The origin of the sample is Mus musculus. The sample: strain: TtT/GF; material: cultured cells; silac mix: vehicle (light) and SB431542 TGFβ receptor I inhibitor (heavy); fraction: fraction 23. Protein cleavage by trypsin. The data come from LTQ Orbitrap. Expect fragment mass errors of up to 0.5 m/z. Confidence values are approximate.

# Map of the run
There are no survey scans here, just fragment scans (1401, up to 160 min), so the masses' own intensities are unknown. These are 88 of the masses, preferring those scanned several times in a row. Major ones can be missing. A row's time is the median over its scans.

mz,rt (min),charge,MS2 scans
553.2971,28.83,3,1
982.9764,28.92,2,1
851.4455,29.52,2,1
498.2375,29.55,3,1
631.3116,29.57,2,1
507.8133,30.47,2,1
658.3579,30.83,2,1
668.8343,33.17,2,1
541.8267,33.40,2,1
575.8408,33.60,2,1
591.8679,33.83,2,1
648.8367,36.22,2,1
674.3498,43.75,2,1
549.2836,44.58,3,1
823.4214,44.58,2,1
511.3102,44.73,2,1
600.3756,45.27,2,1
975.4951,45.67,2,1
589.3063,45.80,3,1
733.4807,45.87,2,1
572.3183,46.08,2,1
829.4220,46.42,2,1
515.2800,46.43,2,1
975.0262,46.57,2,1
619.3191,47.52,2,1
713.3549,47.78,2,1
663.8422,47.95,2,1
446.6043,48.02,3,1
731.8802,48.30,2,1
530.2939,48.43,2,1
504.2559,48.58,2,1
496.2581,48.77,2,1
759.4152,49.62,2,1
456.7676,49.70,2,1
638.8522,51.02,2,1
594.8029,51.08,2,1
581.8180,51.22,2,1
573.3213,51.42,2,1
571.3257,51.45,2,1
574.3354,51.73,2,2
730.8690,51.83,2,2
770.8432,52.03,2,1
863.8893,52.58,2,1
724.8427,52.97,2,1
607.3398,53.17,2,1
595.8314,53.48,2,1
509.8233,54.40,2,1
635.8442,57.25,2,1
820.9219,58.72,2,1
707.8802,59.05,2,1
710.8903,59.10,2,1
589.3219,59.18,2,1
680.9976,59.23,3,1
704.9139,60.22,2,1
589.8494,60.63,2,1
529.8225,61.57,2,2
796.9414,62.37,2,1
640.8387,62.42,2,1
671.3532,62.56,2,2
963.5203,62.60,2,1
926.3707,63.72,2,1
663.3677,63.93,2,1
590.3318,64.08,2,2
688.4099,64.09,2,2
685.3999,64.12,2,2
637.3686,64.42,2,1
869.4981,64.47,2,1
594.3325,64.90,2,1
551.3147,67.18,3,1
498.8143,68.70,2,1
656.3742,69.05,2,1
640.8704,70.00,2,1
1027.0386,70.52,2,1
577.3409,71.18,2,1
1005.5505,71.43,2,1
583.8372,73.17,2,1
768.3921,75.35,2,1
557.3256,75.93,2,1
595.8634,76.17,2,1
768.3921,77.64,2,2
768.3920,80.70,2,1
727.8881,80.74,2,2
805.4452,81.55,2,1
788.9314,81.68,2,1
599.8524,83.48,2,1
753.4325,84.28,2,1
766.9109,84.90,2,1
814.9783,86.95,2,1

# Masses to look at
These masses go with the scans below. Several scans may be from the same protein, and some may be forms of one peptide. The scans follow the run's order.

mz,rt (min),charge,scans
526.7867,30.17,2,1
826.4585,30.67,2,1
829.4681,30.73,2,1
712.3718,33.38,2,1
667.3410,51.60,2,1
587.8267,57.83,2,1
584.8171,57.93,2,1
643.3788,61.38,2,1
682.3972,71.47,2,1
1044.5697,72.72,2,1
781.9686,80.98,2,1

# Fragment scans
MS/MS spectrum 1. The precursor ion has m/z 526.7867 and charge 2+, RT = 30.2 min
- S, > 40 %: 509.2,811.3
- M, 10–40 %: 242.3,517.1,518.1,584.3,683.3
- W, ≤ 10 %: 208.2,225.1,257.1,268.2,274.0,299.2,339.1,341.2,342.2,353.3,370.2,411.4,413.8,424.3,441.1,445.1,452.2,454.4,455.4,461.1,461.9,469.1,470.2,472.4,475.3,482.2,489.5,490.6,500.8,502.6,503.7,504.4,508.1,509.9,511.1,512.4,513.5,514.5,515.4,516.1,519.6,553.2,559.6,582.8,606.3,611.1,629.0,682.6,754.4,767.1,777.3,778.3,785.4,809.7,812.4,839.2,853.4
Identified fragments: {"268.2": "y2 +SR(+6.02)", "424.3": "y4 +GV", "584.3": "y5 +C(+57.02)", "683.3": "y6 +V", "754.4": "y7 +A", "811.3": "y8 +G", "470.2": "y9^2 +Q", "242.3": "b2 +LQ", "299.2": "b3 +G", "370.2": "b4 +A", "469.1": "b5 +V", "785.4": "b8 +C(+57.02)GV", "225.1": "b2-17", "812.4": "y8 13C"}
Candidates, best first:
1. LQGAVC(+57.02)GVSR(+6.02) | 99%
Protein: C-type mannose receptor 2 (Mrc2, Q64449)

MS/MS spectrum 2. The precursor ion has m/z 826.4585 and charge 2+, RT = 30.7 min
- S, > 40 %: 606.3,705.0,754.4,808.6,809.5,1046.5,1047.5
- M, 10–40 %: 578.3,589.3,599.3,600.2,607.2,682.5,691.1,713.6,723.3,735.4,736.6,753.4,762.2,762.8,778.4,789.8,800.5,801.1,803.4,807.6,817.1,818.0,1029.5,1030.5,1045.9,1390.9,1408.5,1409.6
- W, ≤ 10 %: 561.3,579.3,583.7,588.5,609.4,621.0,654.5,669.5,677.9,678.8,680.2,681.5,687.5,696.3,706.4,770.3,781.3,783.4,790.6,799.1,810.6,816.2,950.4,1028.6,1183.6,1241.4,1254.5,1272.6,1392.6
Identified fragments: {"609.4": "y5", "723.3": "y6 +N", "1046.5": "y9 +PIL", "1183.6": "y10 +H", "621.0": "y11^2 +G", "677.9": "y12^2 +N", "713.6": "y13^2 +A", "606.3": "b6", "705.0": "b13^2", "753.4": "b14^2 +P", "706.4": "y6-17", "1028.6": "y9-18", "1029.5": "y9-17", "589.3": "b6-17", "1254.5": "b12-17", "578.3": "a6", "817.1": "parent-18^2", "607.2": "b6 13C", "1030.5": "y9-17 13C", "1047.5": "y9 13C"}
Candidates, best first:
1. LLANGHPILNNNHPK | 99%
Protein: Ceramide synthase 2 (Cers2, Q924Z4)

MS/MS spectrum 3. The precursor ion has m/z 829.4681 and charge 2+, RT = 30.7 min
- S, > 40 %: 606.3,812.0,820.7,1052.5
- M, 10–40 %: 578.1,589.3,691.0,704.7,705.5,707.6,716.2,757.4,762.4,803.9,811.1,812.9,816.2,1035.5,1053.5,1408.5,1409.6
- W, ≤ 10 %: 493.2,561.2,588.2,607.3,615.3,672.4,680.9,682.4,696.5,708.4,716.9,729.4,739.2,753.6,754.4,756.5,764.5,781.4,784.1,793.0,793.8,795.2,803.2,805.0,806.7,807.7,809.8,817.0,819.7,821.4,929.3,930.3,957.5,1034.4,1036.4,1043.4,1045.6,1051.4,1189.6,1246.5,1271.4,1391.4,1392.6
Relative to scan 2, this peptide measures about 6.02 Da heavier. Shared peaks include scan 2's b6 and b14^2. Moved by the same mass, divided by the ion's charge: that scan's y5 to 615.3, y6 to 729.4, y9 to 1052.5, y10 to 1189.6, y12^2 to 680.9.
Identified fragments: {"615.3": "y5", "729.4": "y6 +N", "1052.5": "y9 +PIL", "1189.6": "y10 +H", "1246.5": "y11 +G", "680.9": "y12^2 +N", "716.2": "y13^2 +A", "606.3": "b6", "816.2": "b8 +PI", "929.3": "b9 +L", "1043.4": "b10 +N", "1408.5": "b13 +NNH", "753.6": "b14^2 +P", "1035.5": "y9-17", "588.2": "b6-18", "589.3": "b6-17", "578.1": "a6", "820.7": "parent-18^2", "607.3": "b6 13C", "817.0": "b8 13C", "1036.4": "y9-17 13C", "1053.5": "y9 13C", "1409.6": "b13 13C"}
Candidates, best first:
1. LLANGHPILNNNHPK(+6.02) | 99%
Protein: Ceramide synthase 2 (Cers2, Q924Z4)

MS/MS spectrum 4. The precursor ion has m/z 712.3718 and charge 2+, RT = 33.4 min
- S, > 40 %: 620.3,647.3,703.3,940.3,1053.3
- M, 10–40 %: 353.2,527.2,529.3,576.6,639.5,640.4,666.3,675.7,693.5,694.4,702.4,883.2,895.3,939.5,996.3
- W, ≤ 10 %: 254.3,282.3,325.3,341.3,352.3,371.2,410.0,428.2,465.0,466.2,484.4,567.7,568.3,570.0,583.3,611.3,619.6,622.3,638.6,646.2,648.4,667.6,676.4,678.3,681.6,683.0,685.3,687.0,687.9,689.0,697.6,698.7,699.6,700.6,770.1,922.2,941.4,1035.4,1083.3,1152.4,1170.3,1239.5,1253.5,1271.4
Identified fragments: {"428.2": "y4", "529.3": "y5 +T", "666.3": "y6 +H", "883.2": "y8 +C(+57.02)G", "940.3": "y9 +G", "1053.3": "y10 +L", "527.2": "y10^2", "1239.5": "y12 +SV", "620.3": "y12^2", "371.2": "b4", "484.4": "b5 +L", "895.3": "b9", "996.3": "b10 +T", "1083.3": "b11 +S", "1170.3": "b12 +S", "1271.4": "b13 +T", "410.0": "y4-18", "922.2": "y9-18", "1035.4": "y10-18", "466.2": "b5-18", "1253.5": "b13-18", "353.2": "b4-18 or y7-18^2", "576.6": "y11^2 or b12-18^2", "703.3": "parent-18^2", "941.4": "y9 13C"}
Candidates, best first:
1. ALSVLGC(+57.02)GHTSSTK(+6.02) | 99%
Protein: E3 ubiquitin-protein ligase UBR4 (Ubr4, A2AN08)

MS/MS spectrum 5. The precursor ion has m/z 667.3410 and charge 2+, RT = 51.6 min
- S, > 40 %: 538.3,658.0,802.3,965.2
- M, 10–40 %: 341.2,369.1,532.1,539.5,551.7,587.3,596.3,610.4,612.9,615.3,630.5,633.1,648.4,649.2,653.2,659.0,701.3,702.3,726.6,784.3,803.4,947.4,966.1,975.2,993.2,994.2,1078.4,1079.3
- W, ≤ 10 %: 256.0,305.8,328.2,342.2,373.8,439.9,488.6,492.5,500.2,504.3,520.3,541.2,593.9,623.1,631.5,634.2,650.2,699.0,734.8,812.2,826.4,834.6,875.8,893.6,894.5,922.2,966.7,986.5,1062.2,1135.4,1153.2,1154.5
Identified fragments: {"541.2": "y4", "701.3": "y5 +C(+57.02)", "802.3": "y6 +T", "965.2": "y7 +Y", "1078.4": "y8 +I", "596.3": "y9^2 +L", "256.0": "b3 +AAL", "369.1": "b4 +I", "532.1": "b5 +Y", "633.1": "b6 +T", "993.2": "b9 +C(+57.02)TV", "1153.2": "b10 +C(+57.02)", "784.3": "y6-18", "615.3": "b6-18", "975.2": "b9-18", "1135.4": "b10-18", "341.2": "a4 or y2", "658.0": "parent-18^2", "634.2": "b6 13C", "702.3": "y5 13C", "803.4": "y6 13C", "966.1": "y7 13C"}
Candidates, best first:
1. AALIYTC(+57.02)TVC(+57.02)R(+6.02) | 99%
Protein: Zinc finger protein 706 (Znf706, Q9D115)

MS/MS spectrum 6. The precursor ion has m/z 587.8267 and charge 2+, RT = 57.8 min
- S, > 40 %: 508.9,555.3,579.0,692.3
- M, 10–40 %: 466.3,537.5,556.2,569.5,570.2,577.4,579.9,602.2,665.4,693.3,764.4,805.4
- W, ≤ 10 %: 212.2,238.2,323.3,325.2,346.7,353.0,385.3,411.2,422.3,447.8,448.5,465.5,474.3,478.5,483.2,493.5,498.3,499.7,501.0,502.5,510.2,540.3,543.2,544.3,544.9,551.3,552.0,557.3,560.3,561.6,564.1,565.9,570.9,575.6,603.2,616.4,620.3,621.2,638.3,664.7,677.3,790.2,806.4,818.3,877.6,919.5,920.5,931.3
Identified fragments: {"385.3": "y3 +FGR(+6.02)", "498.3": "y4 +L", "555.3": "y5 +G", "692.3": "y6 +H", "805.4": "y7 +L", "508.9": "y9^2 +PN", "537.5": "y10^2 +G", "483.2": "b5", "620.3": "b6 +H", "677.3": "b7 +G", "353.0": "b4-17", "466.3": "b5-17", "602.2": "b6-18", "579.0": "parent-18^2", "556.2": "y5 13C", "693.3": "y6 13C", "806.4": "y7 13C"}
Candidates, best first:
1. TGPNLHGLFGR(+6.02) | 99%
Protein: Cytochrome c, somatic (Cycs, P62897)

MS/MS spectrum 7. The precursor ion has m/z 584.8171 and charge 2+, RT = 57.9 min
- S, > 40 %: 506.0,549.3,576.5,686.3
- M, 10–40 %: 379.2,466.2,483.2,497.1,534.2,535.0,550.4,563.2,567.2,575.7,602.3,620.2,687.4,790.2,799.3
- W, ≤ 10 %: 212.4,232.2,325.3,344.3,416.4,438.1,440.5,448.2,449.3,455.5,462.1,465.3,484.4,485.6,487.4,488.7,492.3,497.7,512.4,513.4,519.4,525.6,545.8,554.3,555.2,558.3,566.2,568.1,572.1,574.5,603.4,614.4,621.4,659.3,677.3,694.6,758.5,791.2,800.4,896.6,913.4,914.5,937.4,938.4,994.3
Against scan 6, the neutral mass is about 6.02 Da lighter. The peaks in common include scan 6's b5, b6 and b7. Moved by the same mass: that scan's y3 to 379.2, y4 to 492.3, y5 to 549.3, y6 to 686.3, y7 to 799.3.
Identified fragments: {"232.2": "y2 +GR", "379.2": "y3 +F", "492.3": "y4 +L", "549.3": "y5 +G", "686.3": "y6 +H", "799.3": "y7 +L", "913.4": "y8 +N", "506.0": "y9^2 +P", "534.2": "y10^2 +G", "483.2": "b5", "620.2": "b6 +H", "677.3": "b7 +G", "790.2": "b8 +L", "937.4": "b9 +F", "994.3": "b10 +G", "465.3": "b5-18", "466.2": "b5-17", "602.3": "b6-18", "659.3": "b7-18", "575.7": "parent-18^2", "484.4": "b5 13C", "550.4": "y5 13C", "603.4": "b6-18 13C", "621.4": "b6 13C", "687.4": "y6 13C", "791.2": "b8 13C", "800.4": "y7 13C"}
Candidates, best first:
1. TGPNLHGLFGR | 99%
Protein: Cytochrome c, somatic (Cycs, P62897)

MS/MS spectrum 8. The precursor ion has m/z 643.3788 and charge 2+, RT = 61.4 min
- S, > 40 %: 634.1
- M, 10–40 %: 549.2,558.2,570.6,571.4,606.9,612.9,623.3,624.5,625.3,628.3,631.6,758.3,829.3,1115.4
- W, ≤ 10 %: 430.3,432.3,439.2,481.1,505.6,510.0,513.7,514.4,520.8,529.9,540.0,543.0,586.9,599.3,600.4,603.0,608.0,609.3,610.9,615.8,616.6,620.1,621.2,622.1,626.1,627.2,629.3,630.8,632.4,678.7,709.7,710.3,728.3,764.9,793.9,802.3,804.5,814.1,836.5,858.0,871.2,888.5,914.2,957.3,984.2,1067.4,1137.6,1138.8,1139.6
Identified fragments: {"430.3": "y4", "558.2": "y6 +GA", "758.3": "y8 +LS", "829.3": "y9 +A", "957.3": "y10 +Q", "1115.4": "y12 +GT", "728.3": "b8", "628.3": "y7-17", "549.2": "y12-18^2", "439.2": "b5-18", "510.0": "b6-18", "623.3": "b7-18", "710.3": "b8-18", "634.1": "parent-18^2", "629.3": "y7-17 13C"}
Candidates, best first:
1. AVGTQALSGAGLLK | 90%

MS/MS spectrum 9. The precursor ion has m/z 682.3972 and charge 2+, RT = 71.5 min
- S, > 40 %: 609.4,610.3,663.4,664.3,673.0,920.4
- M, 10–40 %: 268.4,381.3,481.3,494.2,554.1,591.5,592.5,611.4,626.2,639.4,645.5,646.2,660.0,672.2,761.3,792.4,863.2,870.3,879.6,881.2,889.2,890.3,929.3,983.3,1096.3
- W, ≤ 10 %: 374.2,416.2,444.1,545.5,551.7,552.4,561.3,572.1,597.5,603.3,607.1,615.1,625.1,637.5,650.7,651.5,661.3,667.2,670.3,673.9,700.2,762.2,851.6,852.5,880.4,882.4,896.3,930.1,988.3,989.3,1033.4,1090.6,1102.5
Identified fragments: {"494.2": "y4", "664.3": "y6 +GL", "792.4": "y7 +Q", "920.4": "y9 +GA", "1033.4": "y10 +L", "1090.6": "y11 +G", "444.1": "b5", "572.1": "b7 +GA", "700.2": "b8 +Q", "870.3": "b10 +GL", "983.3": "b11 +I", "554.1": "b7-18", "416.2": "a5", "672.2": "a8", "673.0": "parent-18^2"}
Candidates, best first:
1. AAMGLGAQGLILSR(+6.02) | 99%
Protein: 2-hydroxyacyl-CoA lyase 2 (Ilvbl, Q8BU33)

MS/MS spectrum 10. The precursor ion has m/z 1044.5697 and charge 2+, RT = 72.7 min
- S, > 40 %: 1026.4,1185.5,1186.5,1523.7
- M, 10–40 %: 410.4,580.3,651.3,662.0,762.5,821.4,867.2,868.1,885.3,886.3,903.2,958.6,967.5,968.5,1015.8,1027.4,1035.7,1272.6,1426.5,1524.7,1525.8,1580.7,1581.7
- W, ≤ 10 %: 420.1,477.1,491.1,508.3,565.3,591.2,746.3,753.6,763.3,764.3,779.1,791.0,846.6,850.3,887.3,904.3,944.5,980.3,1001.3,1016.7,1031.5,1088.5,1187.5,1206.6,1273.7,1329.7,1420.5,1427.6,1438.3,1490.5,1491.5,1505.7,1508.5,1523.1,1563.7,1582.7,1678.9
Identified fragments: {"410.4": "y4", "580.3": "y6 +GL", "651.3": "y7 +A", "821.4": "y9 +GI", "1031.5": "y11 +PL", "1088.5": "y12 +G", "1185.5": "y13 +P", "1272.6": "y14 +S", "1329.7": "y15 +G", "1426.5": "y16 +P", "1523.7": "y17 +P", "762.5": "y17^2", "1580.7": "y18 +G", "791.0": "y18^2", "967.5": "y22^2", "1015.8": "y23^2 +P", "508.3": "b6", "565.3": "b7 +G", "662.0": "b8 +P", "903.2": "b11 +PGS", "1508.5": "b18", "1678.9": "b20 +GL", "746.3": "y8-18", "1505.7": "y17-18", "1563.7": "y18-17", "958.6": "y22-18^2", "491.1": "b6-17", "885.3": "b11-18", "1420.5": "b17-17", "1490.5": "b18-18", "1035.7": "parent-18^2", "904.3": "b11 13C", "1186.5": "y13 13C", "1273.7": "y14 13C", "1427.6": "y16 13C", "1491.5": "b18-18 13C", "1524.7": "y17 13C", "1581.7": "y18 13C"}
Candidates, best first:
1. GPPGAQGPPGSPGPLGIAGLTGAR(+6.02) | 99%
Protein: Collagen alpha-1(III) chain (Col3a1, P08121)

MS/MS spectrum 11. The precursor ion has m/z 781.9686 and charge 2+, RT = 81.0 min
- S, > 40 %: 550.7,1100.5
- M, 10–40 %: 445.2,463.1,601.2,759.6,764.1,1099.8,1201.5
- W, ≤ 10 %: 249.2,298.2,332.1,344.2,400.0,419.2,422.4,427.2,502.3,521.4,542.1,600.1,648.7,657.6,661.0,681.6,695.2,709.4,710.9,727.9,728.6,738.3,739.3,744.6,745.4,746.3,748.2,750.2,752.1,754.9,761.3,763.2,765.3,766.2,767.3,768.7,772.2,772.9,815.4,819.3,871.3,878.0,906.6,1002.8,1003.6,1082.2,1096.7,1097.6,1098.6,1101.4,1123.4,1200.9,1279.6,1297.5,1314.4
Identified fragments: {"748.2": "y7", "819.3": "y8 +A", "1003.6": "y10 +PS", "502.3": "y10^2", "1100.5": "y11 +P", "550.7": "y11^2", "1201.5": "y12 +T", "601.2": "y12^2", "463.1": "b4", "815.4": "b8", "1297.5": "b13", "445.2": "b4-18", "542.1": "b5-18", "1279.6": "b13-18", "772.9": "parent-18^2", "1101.4": "y11 13C"}
Candidates, best first:
1. FTITPPSAQVVGVLK(+6.02) | 99%
Protein: F-actin-capping protein subunit alpha-1 (Capza1, P47753)

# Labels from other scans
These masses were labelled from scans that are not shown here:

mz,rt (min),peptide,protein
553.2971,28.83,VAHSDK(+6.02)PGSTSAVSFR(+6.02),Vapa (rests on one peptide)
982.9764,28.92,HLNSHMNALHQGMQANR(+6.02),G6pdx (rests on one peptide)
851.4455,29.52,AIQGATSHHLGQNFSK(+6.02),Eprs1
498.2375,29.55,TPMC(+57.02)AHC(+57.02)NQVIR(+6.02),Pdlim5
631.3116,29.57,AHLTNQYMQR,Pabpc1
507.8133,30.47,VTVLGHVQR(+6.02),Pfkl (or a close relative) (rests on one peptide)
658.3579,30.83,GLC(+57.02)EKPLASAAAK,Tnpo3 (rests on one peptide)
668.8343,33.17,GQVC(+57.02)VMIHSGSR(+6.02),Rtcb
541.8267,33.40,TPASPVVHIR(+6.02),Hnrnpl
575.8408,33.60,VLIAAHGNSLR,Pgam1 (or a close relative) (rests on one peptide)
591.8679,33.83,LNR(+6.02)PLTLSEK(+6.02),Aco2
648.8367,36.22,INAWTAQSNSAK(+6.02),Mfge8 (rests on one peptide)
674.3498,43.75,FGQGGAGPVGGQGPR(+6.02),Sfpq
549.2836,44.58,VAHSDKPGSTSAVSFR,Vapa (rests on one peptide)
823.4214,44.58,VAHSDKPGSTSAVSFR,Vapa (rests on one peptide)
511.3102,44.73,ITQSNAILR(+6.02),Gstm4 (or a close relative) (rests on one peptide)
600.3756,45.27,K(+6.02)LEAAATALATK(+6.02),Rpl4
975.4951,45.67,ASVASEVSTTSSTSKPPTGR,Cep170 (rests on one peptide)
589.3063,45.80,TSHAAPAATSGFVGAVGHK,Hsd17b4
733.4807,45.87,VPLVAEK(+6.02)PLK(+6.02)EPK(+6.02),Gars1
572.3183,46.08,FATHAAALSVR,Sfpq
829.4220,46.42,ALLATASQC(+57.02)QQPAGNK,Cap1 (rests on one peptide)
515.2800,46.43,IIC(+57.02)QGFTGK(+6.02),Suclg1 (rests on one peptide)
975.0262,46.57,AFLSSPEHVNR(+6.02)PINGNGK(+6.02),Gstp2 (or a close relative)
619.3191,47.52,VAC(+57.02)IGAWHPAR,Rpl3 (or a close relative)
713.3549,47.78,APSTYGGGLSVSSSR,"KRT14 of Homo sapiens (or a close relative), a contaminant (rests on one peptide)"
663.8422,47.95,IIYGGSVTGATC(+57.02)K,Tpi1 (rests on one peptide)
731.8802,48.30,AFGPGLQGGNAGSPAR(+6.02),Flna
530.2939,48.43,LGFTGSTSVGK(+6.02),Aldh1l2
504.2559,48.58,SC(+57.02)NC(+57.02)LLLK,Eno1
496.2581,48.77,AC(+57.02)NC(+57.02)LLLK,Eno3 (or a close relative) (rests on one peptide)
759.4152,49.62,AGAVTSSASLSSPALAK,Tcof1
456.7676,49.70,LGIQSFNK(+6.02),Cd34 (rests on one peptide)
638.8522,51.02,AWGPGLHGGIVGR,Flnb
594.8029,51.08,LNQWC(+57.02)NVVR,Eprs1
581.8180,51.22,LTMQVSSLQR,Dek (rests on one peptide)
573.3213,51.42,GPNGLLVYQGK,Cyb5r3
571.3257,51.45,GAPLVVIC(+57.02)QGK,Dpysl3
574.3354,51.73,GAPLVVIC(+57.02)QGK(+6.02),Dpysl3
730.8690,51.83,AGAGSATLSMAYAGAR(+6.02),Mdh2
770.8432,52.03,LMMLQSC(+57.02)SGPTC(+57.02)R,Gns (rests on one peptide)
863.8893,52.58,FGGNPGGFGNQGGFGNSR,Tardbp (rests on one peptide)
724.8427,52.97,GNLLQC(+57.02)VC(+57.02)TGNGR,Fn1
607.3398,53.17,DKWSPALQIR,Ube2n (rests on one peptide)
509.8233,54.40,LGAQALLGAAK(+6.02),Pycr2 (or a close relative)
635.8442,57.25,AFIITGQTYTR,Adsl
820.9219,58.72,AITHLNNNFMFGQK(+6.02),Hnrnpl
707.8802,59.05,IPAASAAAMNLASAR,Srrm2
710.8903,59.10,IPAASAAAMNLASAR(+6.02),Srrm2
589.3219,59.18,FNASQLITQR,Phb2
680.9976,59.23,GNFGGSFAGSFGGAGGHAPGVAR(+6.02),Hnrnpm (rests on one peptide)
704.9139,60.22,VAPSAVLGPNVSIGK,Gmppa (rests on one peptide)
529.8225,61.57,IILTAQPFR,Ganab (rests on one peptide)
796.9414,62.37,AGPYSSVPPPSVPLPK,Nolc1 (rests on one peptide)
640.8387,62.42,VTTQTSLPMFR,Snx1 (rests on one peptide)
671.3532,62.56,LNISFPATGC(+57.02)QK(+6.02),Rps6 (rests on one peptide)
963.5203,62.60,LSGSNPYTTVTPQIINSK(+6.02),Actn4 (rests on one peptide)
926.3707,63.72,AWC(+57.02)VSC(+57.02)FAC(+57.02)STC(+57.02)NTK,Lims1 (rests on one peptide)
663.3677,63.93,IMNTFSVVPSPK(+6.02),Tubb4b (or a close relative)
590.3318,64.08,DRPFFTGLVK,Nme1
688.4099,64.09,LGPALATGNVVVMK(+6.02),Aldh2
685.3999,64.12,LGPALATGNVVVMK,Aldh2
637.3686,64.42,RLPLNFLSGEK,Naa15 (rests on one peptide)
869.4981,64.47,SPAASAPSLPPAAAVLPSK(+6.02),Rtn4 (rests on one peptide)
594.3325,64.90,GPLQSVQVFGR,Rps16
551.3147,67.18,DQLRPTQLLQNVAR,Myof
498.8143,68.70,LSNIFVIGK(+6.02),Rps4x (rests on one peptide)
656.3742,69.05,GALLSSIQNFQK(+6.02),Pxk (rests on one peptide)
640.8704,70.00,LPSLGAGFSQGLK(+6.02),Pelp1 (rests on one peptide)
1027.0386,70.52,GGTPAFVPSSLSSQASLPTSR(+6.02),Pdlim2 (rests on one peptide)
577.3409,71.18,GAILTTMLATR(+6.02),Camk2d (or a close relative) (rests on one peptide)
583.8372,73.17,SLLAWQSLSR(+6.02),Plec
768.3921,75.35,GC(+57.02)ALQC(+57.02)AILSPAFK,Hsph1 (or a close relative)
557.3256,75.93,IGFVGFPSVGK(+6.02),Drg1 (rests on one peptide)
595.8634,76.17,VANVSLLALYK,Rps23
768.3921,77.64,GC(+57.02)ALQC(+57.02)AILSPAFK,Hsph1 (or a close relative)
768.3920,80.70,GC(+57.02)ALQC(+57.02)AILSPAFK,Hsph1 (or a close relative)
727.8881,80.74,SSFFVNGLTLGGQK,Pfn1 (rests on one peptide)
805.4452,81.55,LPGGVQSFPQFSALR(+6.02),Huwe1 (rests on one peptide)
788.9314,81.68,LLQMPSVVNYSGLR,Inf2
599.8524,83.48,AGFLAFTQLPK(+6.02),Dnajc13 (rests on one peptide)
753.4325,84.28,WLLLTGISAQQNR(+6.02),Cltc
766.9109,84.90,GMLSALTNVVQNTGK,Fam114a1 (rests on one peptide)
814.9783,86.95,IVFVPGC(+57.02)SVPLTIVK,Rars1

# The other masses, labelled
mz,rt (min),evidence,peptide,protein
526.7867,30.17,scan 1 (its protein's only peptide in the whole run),LQGAVC(+57.02)GVSR(+6.02),Mrc2 (rests on one peptide)
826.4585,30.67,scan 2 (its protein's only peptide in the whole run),LLANGHPILNNNHPK,Cers2 (rests on one peptide)
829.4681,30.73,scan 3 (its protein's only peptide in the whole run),LLANGHPILNNNHPK(+6.02),Cers2 (rests on one peptide)
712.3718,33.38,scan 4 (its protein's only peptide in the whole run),ALSVLGC(+57.02)GHTSSTK(+6.02),Ubr4 (rests on one peptide)
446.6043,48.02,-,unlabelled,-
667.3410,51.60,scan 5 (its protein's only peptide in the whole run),AALIYTC(+57.02)TVC(+57.02)R(+6.02),Znf706 (rests on one peptide)
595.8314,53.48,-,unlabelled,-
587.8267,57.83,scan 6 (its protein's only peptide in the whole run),TGPNLHGLFGR(+6.02),Cycs (rests on one peptide)
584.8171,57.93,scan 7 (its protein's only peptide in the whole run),TGPNLHGLFGR,Cycs (rests on one peptide)
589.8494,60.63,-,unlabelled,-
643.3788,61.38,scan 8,AVGTQALSGAGLLK,-
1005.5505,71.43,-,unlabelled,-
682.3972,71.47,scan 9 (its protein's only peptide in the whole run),AAMGLGAQGLILSR(+6.02),Ilvbl (rests on one peptide)
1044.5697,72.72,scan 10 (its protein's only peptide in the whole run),GPPGAQGPPGSPGPLGIAGLTGAR(+6.02),Col3a1 (rests on one peptide)
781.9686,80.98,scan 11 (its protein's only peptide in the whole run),FTITPPSAQVVGVLK(+6.02),Capza1 (rests on one peptide)